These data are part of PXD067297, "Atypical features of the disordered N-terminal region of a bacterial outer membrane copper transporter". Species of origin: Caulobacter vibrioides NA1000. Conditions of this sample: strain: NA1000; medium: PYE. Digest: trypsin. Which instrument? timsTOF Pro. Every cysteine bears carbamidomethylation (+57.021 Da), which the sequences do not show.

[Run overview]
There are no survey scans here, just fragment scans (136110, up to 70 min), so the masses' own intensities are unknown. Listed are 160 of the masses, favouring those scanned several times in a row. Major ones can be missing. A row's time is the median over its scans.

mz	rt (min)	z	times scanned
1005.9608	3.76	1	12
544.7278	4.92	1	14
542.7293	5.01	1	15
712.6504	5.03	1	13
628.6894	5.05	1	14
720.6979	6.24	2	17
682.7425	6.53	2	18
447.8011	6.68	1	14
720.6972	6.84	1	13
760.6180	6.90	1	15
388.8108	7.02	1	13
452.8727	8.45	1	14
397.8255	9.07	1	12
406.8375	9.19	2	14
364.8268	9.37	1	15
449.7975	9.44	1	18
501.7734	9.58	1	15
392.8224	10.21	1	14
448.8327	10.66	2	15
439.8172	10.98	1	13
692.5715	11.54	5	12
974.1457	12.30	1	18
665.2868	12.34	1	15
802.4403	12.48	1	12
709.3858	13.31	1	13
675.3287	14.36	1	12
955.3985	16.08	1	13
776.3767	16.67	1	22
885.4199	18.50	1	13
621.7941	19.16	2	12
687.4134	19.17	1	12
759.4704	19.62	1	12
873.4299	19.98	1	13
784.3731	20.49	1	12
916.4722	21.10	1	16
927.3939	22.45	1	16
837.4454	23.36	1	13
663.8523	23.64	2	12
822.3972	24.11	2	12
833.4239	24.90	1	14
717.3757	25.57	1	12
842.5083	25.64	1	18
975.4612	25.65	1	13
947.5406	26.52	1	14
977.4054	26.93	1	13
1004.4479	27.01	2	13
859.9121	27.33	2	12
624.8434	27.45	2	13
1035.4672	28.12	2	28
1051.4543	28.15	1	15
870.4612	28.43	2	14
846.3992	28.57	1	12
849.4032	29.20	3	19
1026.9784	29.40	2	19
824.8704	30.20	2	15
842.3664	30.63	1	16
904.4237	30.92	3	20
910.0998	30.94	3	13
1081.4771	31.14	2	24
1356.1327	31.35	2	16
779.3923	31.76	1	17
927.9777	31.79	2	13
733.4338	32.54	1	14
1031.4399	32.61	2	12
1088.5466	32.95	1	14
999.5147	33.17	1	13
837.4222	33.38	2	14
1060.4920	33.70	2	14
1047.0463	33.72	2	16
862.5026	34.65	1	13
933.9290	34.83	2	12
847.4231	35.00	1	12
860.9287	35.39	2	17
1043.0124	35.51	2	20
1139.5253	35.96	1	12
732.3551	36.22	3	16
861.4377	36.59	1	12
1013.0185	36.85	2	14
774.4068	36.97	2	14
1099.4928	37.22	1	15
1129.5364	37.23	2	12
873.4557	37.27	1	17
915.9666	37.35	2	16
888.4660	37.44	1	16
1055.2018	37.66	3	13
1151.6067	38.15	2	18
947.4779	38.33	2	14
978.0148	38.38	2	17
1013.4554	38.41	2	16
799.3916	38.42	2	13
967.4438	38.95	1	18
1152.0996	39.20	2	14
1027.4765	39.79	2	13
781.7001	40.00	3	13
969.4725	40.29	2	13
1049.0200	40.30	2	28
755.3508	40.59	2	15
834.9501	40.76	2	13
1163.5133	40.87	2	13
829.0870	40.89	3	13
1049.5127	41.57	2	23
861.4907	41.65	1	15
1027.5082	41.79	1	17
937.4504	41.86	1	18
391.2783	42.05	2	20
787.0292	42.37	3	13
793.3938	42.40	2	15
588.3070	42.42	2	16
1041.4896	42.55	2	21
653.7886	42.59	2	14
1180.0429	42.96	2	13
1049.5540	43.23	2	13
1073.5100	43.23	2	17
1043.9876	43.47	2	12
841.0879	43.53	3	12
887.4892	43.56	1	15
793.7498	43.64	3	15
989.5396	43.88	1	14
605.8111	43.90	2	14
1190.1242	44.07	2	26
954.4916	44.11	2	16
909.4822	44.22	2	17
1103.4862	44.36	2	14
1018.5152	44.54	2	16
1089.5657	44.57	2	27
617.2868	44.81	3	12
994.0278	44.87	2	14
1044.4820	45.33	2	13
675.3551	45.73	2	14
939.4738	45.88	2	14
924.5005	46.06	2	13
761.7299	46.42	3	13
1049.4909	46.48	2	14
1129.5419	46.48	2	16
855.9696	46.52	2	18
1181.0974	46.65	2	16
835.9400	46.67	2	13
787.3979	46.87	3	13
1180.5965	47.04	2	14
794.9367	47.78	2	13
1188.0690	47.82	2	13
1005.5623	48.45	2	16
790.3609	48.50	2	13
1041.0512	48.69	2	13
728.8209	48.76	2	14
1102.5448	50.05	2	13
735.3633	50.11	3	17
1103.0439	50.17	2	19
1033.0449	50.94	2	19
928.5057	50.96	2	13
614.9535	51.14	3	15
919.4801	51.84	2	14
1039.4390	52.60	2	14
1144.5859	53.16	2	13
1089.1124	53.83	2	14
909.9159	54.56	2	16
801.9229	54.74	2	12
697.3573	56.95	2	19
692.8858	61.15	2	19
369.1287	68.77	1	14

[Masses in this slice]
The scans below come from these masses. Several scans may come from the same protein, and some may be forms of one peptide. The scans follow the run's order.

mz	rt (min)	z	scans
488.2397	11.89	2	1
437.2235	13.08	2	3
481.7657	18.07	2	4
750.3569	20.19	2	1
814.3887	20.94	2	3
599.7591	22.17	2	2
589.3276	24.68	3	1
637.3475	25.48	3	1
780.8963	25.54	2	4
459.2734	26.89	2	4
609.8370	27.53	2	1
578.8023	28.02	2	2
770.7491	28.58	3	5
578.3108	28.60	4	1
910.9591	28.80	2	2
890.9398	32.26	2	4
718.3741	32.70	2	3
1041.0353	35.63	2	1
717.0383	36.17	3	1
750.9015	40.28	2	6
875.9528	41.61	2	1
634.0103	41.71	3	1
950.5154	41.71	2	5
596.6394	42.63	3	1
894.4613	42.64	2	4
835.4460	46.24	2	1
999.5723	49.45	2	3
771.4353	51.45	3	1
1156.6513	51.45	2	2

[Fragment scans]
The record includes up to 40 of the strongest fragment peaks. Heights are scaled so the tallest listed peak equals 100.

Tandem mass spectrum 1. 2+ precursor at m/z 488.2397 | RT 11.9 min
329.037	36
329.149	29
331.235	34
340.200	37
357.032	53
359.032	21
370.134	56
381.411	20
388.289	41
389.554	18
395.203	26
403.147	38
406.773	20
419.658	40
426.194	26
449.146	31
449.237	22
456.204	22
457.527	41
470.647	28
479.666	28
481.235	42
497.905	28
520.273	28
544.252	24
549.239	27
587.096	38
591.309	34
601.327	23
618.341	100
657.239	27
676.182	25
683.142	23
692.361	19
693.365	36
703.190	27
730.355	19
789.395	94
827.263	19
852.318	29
Best match: ADPTAGTNTK
ID confidence: fair
From: Autotransporter protein (CCNA_00290, A0A0H3C5K7), if the peptide is right
Fragment ions: 395.203 y8 2+ | 456.204 b5 | 520.273 y5 | 591.309 y6 | 692.361 y7 | 789.395 y8

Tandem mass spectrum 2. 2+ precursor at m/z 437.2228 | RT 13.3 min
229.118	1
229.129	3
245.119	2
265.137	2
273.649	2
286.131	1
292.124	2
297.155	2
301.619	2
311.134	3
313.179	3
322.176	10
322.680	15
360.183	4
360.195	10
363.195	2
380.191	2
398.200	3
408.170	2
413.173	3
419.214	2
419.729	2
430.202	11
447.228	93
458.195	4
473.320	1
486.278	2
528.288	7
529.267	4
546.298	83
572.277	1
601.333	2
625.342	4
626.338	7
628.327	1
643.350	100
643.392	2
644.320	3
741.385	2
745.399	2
Best match: ETPVSNAR
ID confidence: firm
From: Autotransporter protein (CCNA_00290, A0A0H3C5K7)
Fragment ions: 229.129 y2-NH3 | 265.137 y5-NH3 2+ | 273.649 y5 2+ | 313.179 y6-H2O 2+ | 322.176 y6 2+ | 360.195 y3 | 398.200 PVSN internal | 430.202 y4-NH3 | 447.228 y4 | 528.288 y5-H2O | 529.267 y5-NH3 | 546.298 y5 | 625.342 y6-H2O | 643.350 y6

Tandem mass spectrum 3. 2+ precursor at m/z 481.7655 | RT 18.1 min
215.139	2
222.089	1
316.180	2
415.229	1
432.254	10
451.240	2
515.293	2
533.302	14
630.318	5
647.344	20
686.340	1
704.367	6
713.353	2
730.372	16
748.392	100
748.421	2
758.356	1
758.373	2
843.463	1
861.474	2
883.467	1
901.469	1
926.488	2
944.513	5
Best match: TITNTGSIR
ID confidence: firm
From: Autotransporter protein (CCNA_00290, A0A0H3C5K7)
Fragment ions: 215.139 b2 | 415.229 y4-NH3 | 432.254 y4 | 515.293 y5-H2O | 533.302 y5 | 630.318 y6-NH3 | 647.344 y6 | 748.392 y7 | 843.463 y8-H2O | 861.474 y8

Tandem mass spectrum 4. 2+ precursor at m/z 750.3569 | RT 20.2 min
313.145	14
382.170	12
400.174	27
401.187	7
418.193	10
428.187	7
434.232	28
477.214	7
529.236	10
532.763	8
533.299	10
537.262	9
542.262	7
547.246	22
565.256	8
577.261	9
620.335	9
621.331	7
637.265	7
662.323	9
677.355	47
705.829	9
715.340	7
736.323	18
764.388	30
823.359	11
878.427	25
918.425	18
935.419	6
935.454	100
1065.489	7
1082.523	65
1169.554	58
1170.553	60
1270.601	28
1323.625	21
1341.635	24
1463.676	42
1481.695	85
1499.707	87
Best match: ASATSFGNSGSVSATR
ID confidence: firm
From: Autotransporter protein (CCNA_00290, A0A0H3C5K7)
Fragment ions: 313.145 b4-H2O | 418.193 b5 | 434.232 y4 | 532.763 y11-H2O 2+ | 533.299 y5 | 537.262 a6 | 547.246 b6-H2O | 565.256 b6 | 620.335 y6 | 662.323 y14-H2O 2+ | 677.355 y7 | 705.829 y15-H2O 2+ | 736.323 b8 | 764.388 y8 | 823.359 b9 | 878.427 y9 | 918.425 y10-NH3 | 935.454 y10 | 1065.489 y11-NH3 | 1082.523 y11 | 1169.554 y12 | 1170.553 y12 iso1 | 1270.601 y13 | 1323.625 y14-H2O | 1341.635 y14 | 1499.707 precursor

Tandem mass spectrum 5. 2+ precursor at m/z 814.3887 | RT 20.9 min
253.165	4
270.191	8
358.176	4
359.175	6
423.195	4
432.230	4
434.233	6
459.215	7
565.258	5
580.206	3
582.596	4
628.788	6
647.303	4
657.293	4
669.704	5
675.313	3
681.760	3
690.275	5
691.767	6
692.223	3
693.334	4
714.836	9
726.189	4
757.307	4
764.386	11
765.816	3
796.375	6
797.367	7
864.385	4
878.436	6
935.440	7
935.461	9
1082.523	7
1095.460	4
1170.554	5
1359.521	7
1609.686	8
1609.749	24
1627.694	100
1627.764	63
Relative to scan 4, the neutral mass is about 128.06 Da heavier. Shared peaks include that scan's y4, y8, y9, y10 and y11. Shifted by that mass: scan 4's b6 to 693.334 (b8 here), b8 to 864.385 (b10 here).
Best match: AGASATSFGNSGSVSATR
ID confidence: firm
From: Autotransporter protein (CCNA_00290, A0A0H3C5K7)
Fragment ions: 358.176 b5 | 434.233 y4 | 459.215 b6 | 675.313 b8-H2O | 693.334 b8 | 714.836 y15 2+ | 764.386 y8 | 864.385 b10 | 878.436 y9 | 935.461 y10 | 1082.523 y11 | 1095.460 b13 | 1627.764 precursor

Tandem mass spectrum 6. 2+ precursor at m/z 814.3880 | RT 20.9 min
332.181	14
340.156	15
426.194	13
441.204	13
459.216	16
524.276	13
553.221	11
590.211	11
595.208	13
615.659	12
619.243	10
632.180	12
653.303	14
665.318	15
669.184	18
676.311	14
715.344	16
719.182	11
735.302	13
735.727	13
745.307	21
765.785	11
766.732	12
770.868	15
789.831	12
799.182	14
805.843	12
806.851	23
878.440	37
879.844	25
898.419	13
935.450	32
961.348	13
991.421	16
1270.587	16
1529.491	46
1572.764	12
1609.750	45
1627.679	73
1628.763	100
The same precursor as scan 5 and at about the same time. Recurring here: that scan's b6, y9 and y10.
Best match: AGASATSFGNSGSVSATR
ID confidence: tentative
From: Autotransporter protein (CCNA_00290, A0A0H3C5K7), if the peptide is right
Fragment ions: 340.156 b5-H2O | 441.204 b6-H2O | 459.216 b6 | 878.440 y9 | 935.450 y10 | 991.421 b12-NH3 | 1270.587 y13

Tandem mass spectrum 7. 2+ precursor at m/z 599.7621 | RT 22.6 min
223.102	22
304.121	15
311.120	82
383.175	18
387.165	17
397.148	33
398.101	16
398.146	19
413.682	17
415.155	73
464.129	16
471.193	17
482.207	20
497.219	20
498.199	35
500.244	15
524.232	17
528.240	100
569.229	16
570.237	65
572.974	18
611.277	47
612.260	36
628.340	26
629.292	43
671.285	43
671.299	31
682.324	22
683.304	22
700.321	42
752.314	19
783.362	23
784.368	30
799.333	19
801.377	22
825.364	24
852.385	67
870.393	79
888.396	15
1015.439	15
Best match: NDGQITATSYE
ID confidence: firm
From: Autotransporter protein (CCNA_00290, A0A0H3C5K7)
Fragment ions: 311.120 y2 | 397.148 b4-H2O | 415.155 b4 | 500.244 a5 | 528.240 b5 | 570.237 y5 | 611.277 b6-H2O | 612.260 b6-NH3 | 629.292 b6 | 671.285 y6 | 682.324 b7-H2O | 683.304 b7-NH3 | 700.321 b7 | 783.362 b8-H2O | 784.368 y7 | 801.377 b8 | 870.393 b9-H2O | 888.396 b9

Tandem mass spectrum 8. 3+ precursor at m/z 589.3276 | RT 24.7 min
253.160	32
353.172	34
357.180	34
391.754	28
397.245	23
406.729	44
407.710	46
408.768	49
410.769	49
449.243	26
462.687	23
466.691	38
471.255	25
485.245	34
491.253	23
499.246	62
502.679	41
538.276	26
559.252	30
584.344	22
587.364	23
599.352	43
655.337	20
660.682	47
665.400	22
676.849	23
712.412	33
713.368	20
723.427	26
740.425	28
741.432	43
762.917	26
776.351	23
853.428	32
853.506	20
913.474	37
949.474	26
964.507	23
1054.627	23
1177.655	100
Best match: IKPTTAGAIVTIDSNHK
ID confidence: fair
From: Autotransporter protein (CCNA_00290, A0A0H3C5K7), if the peptide is right
Fragment ions: 357.180 y6 2+ | 407.710 y7 2+ | 485.245 y4 | 655.337 y13-NH3 2+ | 713.368 y6 | 740.425 b8 | 762.917 y15 2+ | 853.506 b9 | 913.474 y8

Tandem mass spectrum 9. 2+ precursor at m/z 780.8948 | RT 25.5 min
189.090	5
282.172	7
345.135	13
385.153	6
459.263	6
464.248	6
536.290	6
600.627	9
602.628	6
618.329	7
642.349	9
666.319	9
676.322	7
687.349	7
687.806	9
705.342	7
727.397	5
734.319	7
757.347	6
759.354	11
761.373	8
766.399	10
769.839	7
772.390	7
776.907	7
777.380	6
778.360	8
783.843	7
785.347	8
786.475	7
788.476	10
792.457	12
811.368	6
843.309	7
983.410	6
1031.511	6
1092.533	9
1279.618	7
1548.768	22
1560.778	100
Best match: PIATSTATGTAADDIR
ID confidence: tentative
From: Autotransporter protein (CCNA_00290, A0A0H3C5K7), if the peptide is right
Fragment ions: 642.349 b7 | 761.373 y7 | 772.390 precursor-NH3 2+ | 1279.618 y13 | 1560.778 precursor

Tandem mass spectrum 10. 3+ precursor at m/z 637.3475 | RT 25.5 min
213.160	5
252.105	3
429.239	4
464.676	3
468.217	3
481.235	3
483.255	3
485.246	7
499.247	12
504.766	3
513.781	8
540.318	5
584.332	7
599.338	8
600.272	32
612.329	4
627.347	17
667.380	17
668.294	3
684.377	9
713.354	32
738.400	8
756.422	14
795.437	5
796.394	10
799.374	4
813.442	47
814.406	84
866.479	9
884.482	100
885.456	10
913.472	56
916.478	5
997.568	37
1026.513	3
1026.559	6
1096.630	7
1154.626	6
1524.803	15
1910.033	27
Best match: GSIKPTTAGAIVTIDSNHK
ID confidence: firm
From: Autotransporter protein (CCNA_00290, A0A0H3C5K7)
Fragment ions: 213.160 IV internal | 468.217 y4-NH3 | 485.246 y4 | 499.247 PTTAGA internal | 513.781 y9 2+ | 584.332 b6 | 599.338 b13 2+ | 600.272 y5 | 667.380 b7-H2O | 713.354 y6 | 738.400 b8-H2O | 756.422 b8 | 795.437 b9-H2O | 796.394 y7-H2O | 813.442 b9 | 814.406 y7 | 866.479 b10-H2O | 884.482 b10 | 913.472 y8 | 997.568 b11 | 1026.559 y9 | 1096.630 b12 | 1154.626 y11 | 1524.803 y15 | 1910.033 precursor

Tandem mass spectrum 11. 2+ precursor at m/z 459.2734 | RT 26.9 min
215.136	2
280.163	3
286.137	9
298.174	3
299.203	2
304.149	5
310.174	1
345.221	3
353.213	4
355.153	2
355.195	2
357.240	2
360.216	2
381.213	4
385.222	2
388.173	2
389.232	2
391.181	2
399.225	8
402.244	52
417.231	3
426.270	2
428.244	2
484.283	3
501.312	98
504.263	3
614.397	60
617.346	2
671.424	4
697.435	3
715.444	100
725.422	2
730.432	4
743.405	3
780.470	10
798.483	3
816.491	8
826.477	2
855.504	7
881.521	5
Best match: TTTLVGGLR
ID confidence: firm
From: Autotransporter protein (CCNA_00290, A0A0H3C5K7)
Fragment ions: 215.136 TL internal | 286.137 b3-H2O | 304.149 b3 | 345.221 y3 | 399.225 b4-H2O | 402.244 y4 | 417.231 b4 | 484.283 y5-NH3 | 501.312 y5 | 614.397 y6 | 697.435 y7-H2O | 715.444 y7 | 725.422 b8-H2O | 798.483 y8-H2O | 816.491 y8

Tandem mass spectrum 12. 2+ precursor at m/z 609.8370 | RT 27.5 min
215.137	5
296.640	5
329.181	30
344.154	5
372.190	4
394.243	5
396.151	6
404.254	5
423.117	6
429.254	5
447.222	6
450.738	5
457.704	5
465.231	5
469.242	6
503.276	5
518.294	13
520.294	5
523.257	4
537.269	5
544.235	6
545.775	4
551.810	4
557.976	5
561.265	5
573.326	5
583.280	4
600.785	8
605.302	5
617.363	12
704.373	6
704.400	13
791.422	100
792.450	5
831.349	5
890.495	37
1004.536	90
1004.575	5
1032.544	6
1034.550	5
Best match: TINVSSVNLGSK
ID confidence: firm
From: Autotransporter protein (CCNA_00290, A0A0H3C5K7)
Fragment ions: 215.137 b2 | 329.181 b3 | 372.190 NLGS internal | 404.254 y4 | 518.294 y5 | 617.363 y6 | 704.400 y7 | 791.422 y8 | 890.495 y9 | 1004.536 y10

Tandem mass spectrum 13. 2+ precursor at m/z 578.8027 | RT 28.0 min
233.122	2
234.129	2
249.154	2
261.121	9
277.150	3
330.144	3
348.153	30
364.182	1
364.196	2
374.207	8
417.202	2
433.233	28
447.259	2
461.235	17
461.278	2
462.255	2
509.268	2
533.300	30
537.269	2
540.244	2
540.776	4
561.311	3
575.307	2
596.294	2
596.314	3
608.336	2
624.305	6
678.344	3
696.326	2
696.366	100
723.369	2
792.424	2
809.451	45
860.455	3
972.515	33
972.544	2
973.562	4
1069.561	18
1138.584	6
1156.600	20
Best match: SPYLYVATSR
ID confidence: firm
From: Autotransporter protein (CCNA_00290, A0A0H3C5K7)
Fragment ions: 261.121 PY internal | 330.144 b3-H2O | 348.153 b3 | 374.207 PYL internal | 417.202 y4-NH3 | 447.259 LYVA internal | 461.235 b4 | 533.300 y5 | 537.269 PYLY internal | 624.305 b5 | 678.344 y6-H2O | 696.366 y6 | 723.369 b6 | 792.424 y7-NH3 | 809.451 y7 | 972.515 y8 | 1069.561 y9 | 1156.600 precursor

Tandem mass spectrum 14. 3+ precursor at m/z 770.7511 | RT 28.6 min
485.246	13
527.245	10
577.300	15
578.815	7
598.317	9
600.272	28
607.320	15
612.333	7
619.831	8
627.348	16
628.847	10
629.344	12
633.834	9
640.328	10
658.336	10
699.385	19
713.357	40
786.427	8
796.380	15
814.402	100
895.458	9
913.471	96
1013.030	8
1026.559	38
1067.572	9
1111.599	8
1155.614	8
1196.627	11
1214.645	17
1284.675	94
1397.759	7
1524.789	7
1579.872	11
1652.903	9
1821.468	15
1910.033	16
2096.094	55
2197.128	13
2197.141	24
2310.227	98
Compared with scan 10, this peptide measures about 400.21 Da heavier. Shared peaks include scan 10's y4, y5, y6, y7, y8, y9 and y15. Moved by the same mass: that scan's b10 to 1284.675 (b14 here), b11 to 1397.759 (b15 here).
Best match: ITADGSIKPTTAGAIVTIDSNHK
ID confidence: firm
From: Autotransporter protein (CCNA_00290, A0A0H3C5K7)
Fragment ions: 485.246 y4 | 527.245 b6-H2O | 578.815 b12 2+ | 598.317 b13-H2O 2+ | 600.272 y5 | 607.320 b13 2+ | 633.834 b14-H2O 2+ | 640.328 b7-H2O | 658.336 b7 | 699.385 b15 2+ | 713.357 y6 | 786.427 b8 | 814.402 y7 | 895.458 y8-H2O | 913.471 y8 | 1013.030 y20 2+ | 1026.559 y9 | 1067.572 b11-H2O | 1155.614 precursor 2+ | 1284.675 b14 | 1397.759 b15 | 1524.789 y15 | 1579.872 b17-H2O | 1652.903 y16 | 1910.033 y19 | 2096.094 y21 | 2197.141 y22 | 2310.227 precursor

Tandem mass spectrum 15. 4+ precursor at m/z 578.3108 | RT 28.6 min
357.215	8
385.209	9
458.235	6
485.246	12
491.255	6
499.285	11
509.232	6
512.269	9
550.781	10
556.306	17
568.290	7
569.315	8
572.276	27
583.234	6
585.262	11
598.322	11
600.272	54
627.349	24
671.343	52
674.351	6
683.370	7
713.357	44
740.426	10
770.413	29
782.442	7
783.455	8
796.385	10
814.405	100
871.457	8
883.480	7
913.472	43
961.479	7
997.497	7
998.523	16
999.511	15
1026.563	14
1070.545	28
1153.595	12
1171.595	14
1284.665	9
The same neutral mass as scan 14, in a different charge state and at about the same time. Shared peaks include scan 14's y4, y5, y6, y7, y8 and y9.
Best match: ITADGSIKPTTAGAIVTIDSNHK
ID confidence: good
From: Autotransporter protein (CCNA_00290, A0A0H3C5K7)
Fragment ions: 385.209 b8-NH3 2+ | 485.246 y4 | 598.322 b13-H2O 2+ | 600.272 y5 | 713.357 y6 | 814.405 y7 | 883.480 b9 | 913.472 y8 | 1026.563 y9
Likely also present: GVDLVVNPGER, 2+, precursor 577.81. Ions: 458.235 y4 | 572.276 y5 | 671.343 y6 | 770.413 y7 | 998.523 y9

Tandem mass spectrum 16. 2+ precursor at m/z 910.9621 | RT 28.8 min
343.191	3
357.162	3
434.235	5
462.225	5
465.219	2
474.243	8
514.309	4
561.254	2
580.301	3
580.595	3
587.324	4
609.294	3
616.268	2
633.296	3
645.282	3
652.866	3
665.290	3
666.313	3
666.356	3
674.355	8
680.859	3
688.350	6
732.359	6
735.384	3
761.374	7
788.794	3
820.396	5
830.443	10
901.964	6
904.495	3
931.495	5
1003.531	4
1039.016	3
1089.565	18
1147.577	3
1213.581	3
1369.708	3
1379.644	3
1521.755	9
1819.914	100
Best match: AAGVYNGVSATGVSIGAGGGR
ID confidence: good
From: Autotransporter protein (CCNA_00290, A0A0H3C5K7)
Fragment ions: 474.243 y6 | 587.324 y7 | 616.268 b7-NH3 | 633.296 b7 | 674.355 y8 | 732.359 b8 | 830.443 y10 | 901.964 precursor-H2O 2+ | 931.495 y11 | 1089.565 y13 | 1147.577 b13

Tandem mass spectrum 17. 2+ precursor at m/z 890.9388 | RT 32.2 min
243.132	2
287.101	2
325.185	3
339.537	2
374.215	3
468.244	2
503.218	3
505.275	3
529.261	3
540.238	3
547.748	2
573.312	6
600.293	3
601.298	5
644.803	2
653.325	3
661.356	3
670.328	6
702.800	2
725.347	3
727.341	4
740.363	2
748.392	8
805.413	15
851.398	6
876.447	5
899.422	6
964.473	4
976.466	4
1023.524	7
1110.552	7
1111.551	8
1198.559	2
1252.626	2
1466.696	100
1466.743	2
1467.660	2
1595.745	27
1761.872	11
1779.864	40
Best match: GALTAN[Deamidated]AASFAGSGVTASAR
ID confidence: good
From: Autotransporter protein (CCNA_00290, A0A0H3C5K7)
Fragment ions: 325.185 b4-H2O | 505.275 y5 | 529.261 b6 | 600.293 b7 | 653.325 b8-H2O | 661.356 y7 | 740.363 b9-H2O | 748.392 y8 | 805.413 y9 | 876.447 y10 | 976.466 b11 | 1023.524 y11 | 1110.552 y12 | 1111.551 y12 iso1 | 1252.626 y14

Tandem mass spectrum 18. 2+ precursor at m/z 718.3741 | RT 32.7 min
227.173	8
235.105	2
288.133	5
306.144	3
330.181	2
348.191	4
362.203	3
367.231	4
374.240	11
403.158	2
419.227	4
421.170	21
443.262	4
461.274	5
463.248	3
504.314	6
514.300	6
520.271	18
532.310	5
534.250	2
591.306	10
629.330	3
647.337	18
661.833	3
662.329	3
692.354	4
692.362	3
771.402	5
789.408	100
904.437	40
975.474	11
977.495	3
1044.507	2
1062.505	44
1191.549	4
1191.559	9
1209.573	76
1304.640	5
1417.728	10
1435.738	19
Best match: LLFSADPTAGTNTK
ID confidence: firm
From: Autotransporter protein (CCNA_00290, A0A0H3C5K7)
Fragment ions: 227.173 b2 | 235.105 FS internal | 288.133 FSA-H2O internal | 306.144 FSA internal | 330.181 LFS-H2O internal | 348.191 LFS internal | 362.203 y3 | 374.240 b3 | 419.227 LFSA internal | 421.170 FSAD internal | 443.262 b4-H2O | 461.274 b4 | 463.248 y4 | 504.314 a5 | 514.300 b5-H2O | 520.271 y5 | 532.310 b5 | 591.306 y6 | 629.330 b6-H2O | 647.337 b6 | 661.833 y13 2+ | 662.329 y13 2+ iso1 | 692.354 y7 | 771.402 y8-H2O | 789.408 y8 | 904.437 y9 | 975.474 y10 | 1044.507 y11-H2O | 1062.505 y11 | 1191.559 y12-H2O | 1209.573 y12 | 1304.640 y13-H2O | 1435.738 precursor

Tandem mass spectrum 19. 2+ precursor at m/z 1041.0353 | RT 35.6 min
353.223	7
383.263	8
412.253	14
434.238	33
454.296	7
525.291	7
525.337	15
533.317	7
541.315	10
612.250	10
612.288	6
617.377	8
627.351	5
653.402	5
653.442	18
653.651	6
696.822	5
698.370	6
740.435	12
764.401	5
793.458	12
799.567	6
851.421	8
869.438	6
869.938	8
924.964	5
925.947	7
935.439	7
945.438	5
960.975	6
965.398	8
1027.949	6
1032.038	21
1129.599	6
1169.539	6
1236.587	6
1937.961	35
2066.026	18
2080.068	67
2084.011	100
Against scan 4, the neutral mass is about 581.36 Da heavier. Recurring here: scan 4's y4, y8, y10 and y12.
Best match: GLVIAAGASATSFGNSGSVSATR
ID confidence: good
From: Autotransporter protein (CCNA_00290, A0A0H3C5K7)
Fragment ions: 383.263 b4 | 434.238 y4 | 454.296 b5 | 525.337 b6 | 653.402 b8 | 740.435 b9 | 764.401 y8 | 793.458 b10-H2O | 935.439 y10 | 1032.038 precursor-H2O 2+ | 1169.539 y12

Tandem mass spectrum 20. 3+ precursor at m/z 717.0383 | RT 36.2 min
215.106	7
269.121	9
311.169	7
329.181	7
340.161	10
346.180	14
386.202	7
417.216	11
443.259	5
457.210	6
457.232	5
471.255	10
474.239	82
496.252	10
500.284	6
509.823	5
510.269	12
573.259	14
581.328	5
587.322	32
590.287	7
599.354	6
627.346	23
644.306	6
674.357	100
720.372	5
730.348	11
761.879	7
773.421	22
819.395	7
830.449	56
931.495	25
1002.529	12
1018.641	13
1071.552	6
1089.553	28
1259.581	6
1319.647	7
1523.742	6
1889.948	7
Relative to scan 16, the neutral mass is about 328.18 Da heavier. The peaks in common include that scan's y6, y7, y8, y10, y11 and y13.
Best match: GAISAAGVYNGVSATGVSIGAGGGR
ID confidence: firm
From: Autotransporter protein (CCNA_00290, A0A0H3C5K7)
Fragment ions: 311.169 b4-H2O | 329.181 b4 | 346.180 y4 | 417.216 y5 | 443.259 a6 | 457.210 y6-NH3 | 471.255 b6 | 474.239 y6 | 510.269 b7-H2O | 587.322 y7 | 627.346 b8 | 674.357 y8 | 761.879 y17 2+ | 773.421 y9 | 830.449 y10 | 931.495 y11 | 1002.529 y12 | 1071.552 y13-H2O | 1089.553 y13 | 1319.647 b15 | 1889.948 y22-H2O

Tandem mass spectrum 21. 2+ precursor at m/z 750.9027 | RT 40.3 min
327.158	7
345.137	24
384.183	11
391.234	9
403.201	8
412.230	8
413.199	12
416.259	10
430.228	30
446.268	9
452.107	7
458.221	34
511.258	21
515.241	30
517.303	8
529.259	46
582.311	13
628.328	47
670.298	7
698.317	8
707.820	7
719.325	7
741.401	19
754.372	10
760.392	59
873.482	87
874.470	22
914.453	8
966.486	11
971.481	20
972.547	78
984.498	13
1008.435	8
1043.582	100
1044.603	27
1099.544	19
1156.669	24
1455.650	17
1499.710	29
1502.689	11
Best match: TGDAIAVLDQAGTLR
ID confidence: firm
From: Autotransporter protein (CCNA_00290, A0A0H3C5K7)
Fragment ions: 345.137 b4 | 430.228 a5 | 446.268 y4 | 458.221 b5 | 511.258 b6-H2O | 517.303 y5 | 529.259 b6 | 628.328 b7 | 741.401 b8 | 760.392 y7 | 873.482 y8 | 966.486 b10-H2O | 972.547 y9 | 984.498 b10 | 1043.582 y10 | 1156.669 y11

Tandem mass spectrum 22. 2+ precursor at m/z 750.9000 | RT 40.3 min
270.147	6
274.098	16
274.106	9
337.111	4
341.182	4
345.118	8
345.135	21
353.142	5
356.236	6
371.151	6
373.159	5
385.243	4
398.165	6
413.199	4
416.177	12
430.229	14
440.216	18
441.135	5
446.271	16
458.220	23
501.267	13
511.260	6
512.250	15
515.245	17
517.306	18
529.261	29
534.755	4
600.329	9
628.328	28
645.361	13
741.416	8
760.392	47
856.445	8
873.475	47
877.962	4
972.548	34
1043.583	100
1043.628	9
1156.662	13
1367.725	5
The same precursor as scan 21 and at about the same time. Recurring here: scan 21's b8, y4, y5, y7, y8, y9, y10 and y11.
Best match: TGDAIAVLDQAGTLR
ID confidence: firm
From: Autotransporter protein (CCNA_00290, A0A0H3C5K7)
Fragment ions: 274.106 b3 | 345.135 b4 | 430.229 a5 | 440.216 b5-H2O | 446.271 y4 | 458.220 b5 | 501.267 a6 | 517.306 y5 | 529.261 b6 | 600.329 a7 | 628.328 b7 | 645.361 y6 | 741.416 b8 | 760.392 y7 | 856.445 b9 | 873.475 y8 | 972.548 y9 | 1043.583 y10 | 1156.662 y11

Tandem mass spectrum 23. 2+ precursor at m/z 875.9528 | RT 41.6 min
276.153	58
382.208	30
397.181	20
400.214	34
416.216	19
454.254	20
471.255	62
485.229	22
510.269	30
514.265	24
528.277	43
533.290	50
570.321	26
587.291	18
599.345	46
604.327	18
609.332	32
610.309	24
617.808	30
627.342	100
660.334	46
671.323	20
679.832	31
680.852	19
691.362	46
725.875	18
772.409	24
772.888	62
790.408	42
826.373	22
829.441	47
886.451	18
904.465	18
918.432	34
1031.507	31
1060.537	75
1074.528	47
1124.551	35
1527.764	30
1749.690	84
Compared with scan 20, this peptide measures about 398.20 Da lighter. Shared peaks include scan 20's b6 and b8. Moved by the same mass: scan 20's y8 to 276.153 (y3 here), y11 to 533.290 (y6 here), y12 to 604.327 (y7 here), y13 to 691.362 (y8 here).
Best match: GAISAAGVYNGVSATGVSIG
ID confidence: firm
From: Autotransporter protein (CCNA_00290, A0A0H3C5K7)
Fragment ions: 276.153 y3 | 382.208 b5-H2O | 400.214 b5 | 471.255 b6 | 510.269 b7-H2O | 528.277 b7 | 533.290 y6 | 599.345 a8 | 604.327 y7 | 609.332 b8-H2O | 627.342 b8 | 691.362 y8 | 772.409 b9-H2O | 790.408 b9 | 829.441 y10-H2O | 886.451 b10-H2O | 1060.537 b12 | 1124.551 y12

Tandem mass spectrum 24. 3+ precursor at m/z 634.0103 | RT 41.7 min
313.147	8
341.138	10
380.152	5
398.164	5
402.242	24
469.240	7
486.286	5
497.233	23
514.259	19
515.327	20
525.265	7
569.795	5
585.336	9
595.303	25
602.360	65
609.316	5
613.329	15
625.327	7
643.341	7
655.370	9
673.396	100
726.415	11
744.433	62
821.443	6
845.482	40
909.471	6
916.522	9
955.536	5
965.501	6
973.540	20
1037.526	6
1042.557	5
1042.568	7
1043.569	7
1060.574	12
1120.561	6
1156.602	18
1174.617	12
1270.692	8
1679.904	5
Best match: ANATGVVLNSGATAASILNR
ID confidence: firm
From: Autotransporter protein (CCNA_00290, A0A0H3C5K7)
Fragment ions: 398.164 b5-NH3 | 402.242 y3 | 497.233 b6-NH3 | 514.259 b6 | 515.327 y4 | 585.336 y5-NH3 | 602.360 y5 | 613.329 b7 | 673.396 y6 | 726.415 b8 | 744.433 y7 | 845.482 y8 | 909.471 b10-H2O | 916.522 y9 | 955.536 y10-H2O | 973.540 y10 | 1037.526 b12-H2O | 1042.568 y11-H2O | 1043.569 y11-H2O iso1 | 1060.574 y11 | 1156.602 b13 | 1174.617 y12 | 1270.692 y13-NH3

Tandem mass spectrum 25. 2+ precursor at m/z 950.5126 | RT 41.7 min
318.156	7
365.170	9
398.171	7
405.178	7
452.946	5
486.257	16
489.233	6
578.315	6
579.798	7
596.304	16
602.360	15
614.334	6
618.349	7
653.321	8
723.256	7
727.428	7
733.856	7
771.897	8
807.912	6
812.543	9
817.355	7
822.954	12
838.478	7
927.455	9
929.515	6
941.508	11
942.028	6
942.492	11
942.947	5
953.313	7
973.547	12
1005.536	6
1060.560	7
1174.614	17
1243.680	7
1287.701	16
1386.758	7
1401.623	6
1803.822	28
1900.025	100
Same neutral mass as scan 24, in a different charge state and at about the same time. Recurring here: that scan's y5, y10, y11 and y12.
Best match: ANATGVVLNSGATAASILNR
ID confidence: good
From: Autotransporter protein (CCNA_00290, A0A0H3C5K7)
Fragment ions: 398.171 b5-NH3 | 596.304 b7-NH3 | 602.360 y5 | 941.508 precursor-H2O 2+ | 973.547 y10 | 1060.560 y11 | 1174.614 y12 | 1287.701 y13 | 1386.758 y14 | 1900.025 precursor

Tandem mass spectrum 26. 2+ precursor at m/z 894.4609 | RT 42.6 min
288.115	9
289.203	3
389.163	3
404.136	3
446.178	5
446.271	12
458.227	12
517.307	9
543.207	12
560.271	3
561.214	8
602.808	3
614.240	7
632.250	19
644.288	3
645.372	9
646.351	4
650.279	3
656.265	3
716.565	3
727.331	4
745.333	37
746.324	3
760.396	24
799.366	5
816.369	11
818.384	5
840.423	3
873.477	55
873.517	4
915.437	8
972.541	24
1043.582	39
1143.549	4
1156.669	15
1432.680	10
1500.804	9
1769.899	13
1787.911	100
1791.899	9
Compared with scan 21, this peptide measures about 287.12 Da heavier. Recurring here: that scan's y4, y5, y7, y8, y9, y10 and y11. Shifted by that mass: that scan's b4 to 632.250 (b7 here), b5 to 745.333 (b8 here), b6 to 816.369 (b9 here), b7 to 915.437 (b10 here).
Best match: TGETGDAIAVLDQAGTLR
ID confidence: firm
From: Autotransporter protein (CCNA_00290, A0A0H3C5K7)
Fragment ions: 288.115 b3 | 389.163 b4 | 446.271 y4 | 517.307 y5 | 543.207 b6-H2O | 561.214 b6 | 614.240 b7-H2O | 632.250 b7 | 645.372 y6 | 727.331 b8-H2O | 745.333 b8 | 760.396 y7 | 816.369 b9 | 873.477 y8 | 915.437 b10 | 972.541 y9 | 1043.582 y10 | 1143.549 b12 | 1156.669 y11 | 1500.804 y15 | 1787.911 precursor

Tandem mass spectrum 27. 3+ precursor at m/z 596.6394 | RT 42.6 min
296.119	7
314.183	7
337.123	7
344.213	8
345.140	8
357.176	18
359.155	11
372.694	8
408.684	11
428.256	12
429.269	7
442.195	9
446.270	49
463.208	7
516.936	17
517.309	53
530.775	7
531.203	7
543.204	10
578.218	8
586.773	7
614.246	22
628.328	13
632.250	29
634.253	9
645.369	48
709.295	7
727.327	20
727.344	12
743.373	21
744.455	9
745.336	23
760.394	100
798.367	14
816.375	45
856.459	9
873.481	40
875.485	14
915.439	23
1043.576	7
The same neutral mass as scan 26, in a different charge state and at about the same time. The peaks in common include that scan's b9, b10, y4, y5, y6, y7, y8 and y10.
Best match: TGETGDAIAVLDQAGTLR
ID confidence: good
From: Autotransporter protein (CCNA_00290, A0A0H3C5K7)
Fragment ions: 314.183 y6-H2O 2+ | 345.140 GETG internal | 357.176 LDQ internal | 428.256 y4-H2O | 446.270 y4 | 517.309 y5 | 543.204 b6-H2O | 614.246 b7-H2O | 632.250 b7 | 645.369 y6 | 727.327 b8-H2O | 743.373 y7-NH3 | 745.336 b8 | 760.394 y7 | 798.367 b9-H2O | 816.375 b9 | 856.459 y8-NH3 | 873.481 y8 | 915.439 b10 | 1043.576 y10

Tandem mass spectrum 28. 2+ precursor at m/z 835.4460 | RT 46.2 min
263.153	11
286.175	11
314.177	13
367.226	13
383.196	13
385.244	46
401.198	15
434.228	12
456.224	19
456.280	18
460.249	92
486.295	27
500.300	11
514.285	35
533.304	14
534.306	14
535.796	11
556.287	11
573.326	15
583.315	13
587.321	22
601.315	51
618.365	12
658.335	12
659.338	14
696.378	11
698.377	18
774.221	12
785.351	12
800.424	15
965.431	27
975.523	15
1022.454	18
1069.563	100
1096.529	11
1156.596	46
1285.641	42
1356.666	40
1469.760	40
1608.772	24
Best match: SLLAESPYLYVATSR
ID confidence: firm
From: Autotransporter protein (CCNA_00290, A0A0H3C5K7)
Fragment ions: 385.244 b4 | 434.228 y4 | 514.285 b5 | 533.304 y5 | 573.326 a6 | 583.315 b6-H2O | 601.315 b6 | 698.377 b7 | 1069.563 y9 | 1156.596 y10 | 1285.641 y11 | 1356.666 y12 | 1469.760 y13

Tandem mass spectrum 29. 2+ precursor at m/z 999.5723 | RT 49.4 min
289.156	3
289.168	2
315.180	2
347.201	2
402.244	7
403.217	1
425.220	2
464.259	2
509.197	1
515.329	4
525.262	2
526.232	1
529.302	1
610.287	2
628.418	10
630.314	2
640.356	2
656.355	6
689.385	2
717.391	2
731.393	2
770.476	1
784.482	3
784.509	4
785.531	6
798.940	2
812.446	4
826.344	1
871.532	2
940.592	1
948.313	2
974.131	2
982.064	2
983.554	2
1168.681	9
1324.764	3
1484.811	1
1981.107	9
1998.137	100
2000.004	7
Best match: LGTLSTTGVNNGVGVLIIGGR
ID confidence: good
From: Autotransporter protein (CCNA_00290, A0A0H3C5K7)
Fragment ions: 402.244 y4 | 403.217 TLST internal | 515.329 y5 | 628.418 y6 | 656.355 b7-H2O | 731.393 b8 | 784.509 y8 | 798.940 y17-NH3 2+ | 812.446 b9-H2O | 940.592 y10 | 1168.681 y12 | 1324.764 y14 | 1998.137 precursor

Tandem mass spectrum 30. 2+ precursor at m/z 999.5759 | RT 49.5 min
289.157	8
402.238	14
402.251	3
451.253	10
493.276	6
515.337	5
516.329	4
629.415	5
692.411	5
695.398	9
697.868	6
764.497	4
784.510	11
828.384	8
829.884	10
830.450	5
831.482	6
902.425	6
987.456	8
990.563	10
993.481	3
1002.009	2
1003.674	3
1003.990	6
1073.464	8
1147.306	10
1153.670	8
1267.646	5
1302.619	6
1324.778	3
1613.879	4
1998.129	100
The same precursor as scan 29 and at about the same time. The peaks in common include that scan's y4, y5, y8 and y14.
Best match: LGTLSTTGVNNGVGVLIIGGR
ID confidence: good
From: Autotransporter protein (CCNA_00290, A0A0H3C5K7)
Fragment ions: 289.157 y3 | 402.251 y4 | 515.337 y5 | 784.510 y8 | 830.450 b9 | 990.563 precursor-H2O 2+ | 1324.778 y14 | 1613.879 y17

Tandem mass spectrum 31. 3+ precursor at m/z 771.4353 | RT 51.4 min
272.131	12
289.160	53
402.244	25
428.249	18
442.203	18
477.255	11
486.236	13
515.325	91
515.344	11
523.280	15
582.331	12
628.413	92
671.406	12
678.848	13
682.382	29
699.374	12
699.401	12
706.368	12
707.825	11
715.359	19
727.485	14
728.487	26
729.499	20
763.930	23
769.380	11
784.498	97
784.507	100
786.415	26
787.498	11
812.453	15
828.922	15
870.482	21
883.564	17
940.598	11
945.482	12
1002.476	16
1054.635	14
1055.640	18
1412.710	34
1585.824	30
Compared with scan 30, the neutral mass is about 314.15 Da heavier. The peaks in common include that scan's y3, y4, y5 and y8.
Best match: VTNLGTLSTTGVNNGVGVLIIGGR
ID confidence: firm
From: Autotransporter protein (CCNA_00290, A0A0H3C5K7)
Fragment ions: 272.131 y3-NH3 | 289.160 y3 | 402.244 y4 | 428.249 b4 | 515.325 y5 | 628.413 y6 | 671.406 a7 | 682.382 b7-NH3 | 699.401 b7 | 727.485 y7 | 763.930 y16 2+ | 784.507 y8 | 883.564 y9 | 940.598 y10 | 1054.635 y11 | 1055.640 y11 iso1 | 1412.710 b15-NH3 | 1585.824 b17

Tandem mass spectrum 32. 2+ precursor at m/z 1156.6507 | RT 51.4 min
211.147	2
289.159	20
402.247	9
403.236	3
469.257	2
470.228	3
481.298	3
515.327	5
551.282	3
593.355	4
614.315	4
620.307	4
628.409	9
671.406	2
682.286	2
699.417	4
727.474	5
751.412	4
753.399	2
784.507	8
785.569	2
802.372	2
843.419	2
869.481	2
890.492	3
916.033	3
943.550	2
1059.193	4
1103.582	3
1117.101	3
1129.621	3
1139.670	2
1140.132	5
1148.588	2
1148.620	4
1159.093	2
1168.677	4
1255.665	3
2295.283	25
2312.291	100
The same neutral mass as scan 31, in a different charge state and at about the same time. The peaks in common include scan 31's b7, y3, y4, y5, y6, y7 and y8.
Best match: VTNLGTLSTTGVNNGVGVLIIGGR
ID confidence: good
From: Autotransporter protein (CCNA_00290, A0A0H3C5K7)
Fragment ions: 289.159 y3 | 402.247 y4 | 515.327 y5 | 628.409 y6 | 671.406 a7 | 699.417 b7 | 727.474 y7 | 784.507 y8 | 869.481 b9-H2O | 1168.677 y12 | 2312.291 precursor

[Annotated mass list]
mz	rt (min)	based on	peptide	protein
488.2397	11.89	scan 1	ADPTAGTNTK (uncertain)	Autotransporter protein (A0A0H3C5K7), if the peptide is right
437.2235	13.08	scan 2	ETPVSNAR	Autotransporter protein (A0A0H3C5K7)
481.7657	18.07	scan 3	TITNTGSIR	Autotransporter protein (A0A0H3C5K7)
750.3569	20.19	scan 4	ASATSFGNSGSVSATR	Autotransporter protein (A0A0H3C5K7)
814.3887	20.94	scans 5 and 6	AGASATSFGNSGSVSATR	Autotransporter protein (A0A0H3C5K7)
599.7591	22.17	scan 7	NDGQITATSYE	Autotransporter protein (A0A0H3C5K7)
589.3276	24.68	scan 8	IKPTTAGAIVTIDSNHK (uncertain)	Autotransporter protein (A0A0H3C5K7), if the peptide is right
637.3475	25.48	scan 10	GSIKPTTAGAIVTIDSNHK	Autotransporter protein (A0A0H3C5K7)
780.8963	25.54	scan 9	PIATSTATGTAADDIR (uncertain)	Autotransporter protein (A0A0H3C5K7), if the peptide is right
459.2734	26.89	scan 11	TTTLVGGLR	Autotransporter protein (A0A0H3C5K7)
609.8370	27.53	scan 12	TINVSSVNLGSK	Autotransporter protein (A0A0H3C5K7)
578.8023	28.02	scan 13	SPYLYVATSR	Autotransporter protein (A0A0H3C5K7)
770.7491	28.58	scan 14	ITADGSIKPTTAGAIVTIDSNHK	Autotransporter protein (A0A0H3C5K7)
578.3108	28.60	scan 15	ITADGSIKPTTAGAIVTIDSNHK	Autotransporter protein (A0A0H3C5K7)
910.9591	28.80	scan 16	AAGVYNGVSATGVSIGAGGGR	Autotransporter protein (A0A0H3C5K7)
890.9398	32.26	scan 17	GALTAN[Deamidated]AASFAGSGVTASAR	Autotransporter protein (A0A0H3C5K7)
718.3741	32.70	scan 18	LLFSADPTAGTNTK	Autotransporter protein (A0A0H3C5K7)
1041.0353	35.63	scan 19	GLVIAAGASATSFGNSGSVSATR	Autotransporter protein (A0A0H3C5K7)
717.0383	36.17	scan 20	GAISAAGVYNGVSATGVSIGAGGGR	Autotransporter protein (A0A0H3C5K7)
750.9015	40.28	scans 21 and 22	TGDAIAVLDQAGTLR	Autotransporter protein (A0A0H3C5K7)
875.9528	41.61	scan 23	GAISAAGVYNGVSATGVSIG	Autotransporter protein (A0A0H3C5K7)
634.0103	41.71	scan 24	ANATGVVLNSGATAASILNR	Autotransporter protein (A0A0H3C5K7)
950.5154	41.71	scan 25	ANATGVVLNSGATAASILNR	Autotransporter protein (A0A0H3C5K7)
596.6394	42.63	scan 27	TGETGDAIAVLDQAGTLR	Autotransporter protein (A0A0H3C5K7)
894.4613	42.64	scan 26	TGETGDAIAVLDQAGTLR	Autotransporter protein (A0A0H3C5K7)
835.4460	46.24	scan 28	SLLAESPYLYVATSR	Autotransporter protein (A0A0H3C5K7)
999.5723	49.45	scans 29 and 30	LGTLSTTGVNNGVGVLIIGGR	Autotransporter protein (A0A0H3C5K7)
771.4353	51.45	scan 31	VTNLGTLSTTGVNNGVGVLIIGGR	Autotransporter protein (A0A0H3C5K7)
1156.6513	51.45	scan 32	VTNLGTLSTTGVNNGVGVLIIGGR	Autotransporter protein (A0A0H3C5K7)

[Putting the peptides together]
- Scans 2, 3, 4, 5, 7, 10, 11, 12, 13, 14, 15, 16, 17, 18, 19, 20, 21, 22, 23, 24, 25, 26, 27, 28, 29, 30, 31 and 32: 22 peptides of Autotransporter protein (CCNA_00290, A0A0H3C5K7). These scans cover residues 29-36, 55-101, 349-483, 622-633, 636-649 and 694-708 of its 1085 residues. Scans 1, 6, 8 and 9 may belong here too.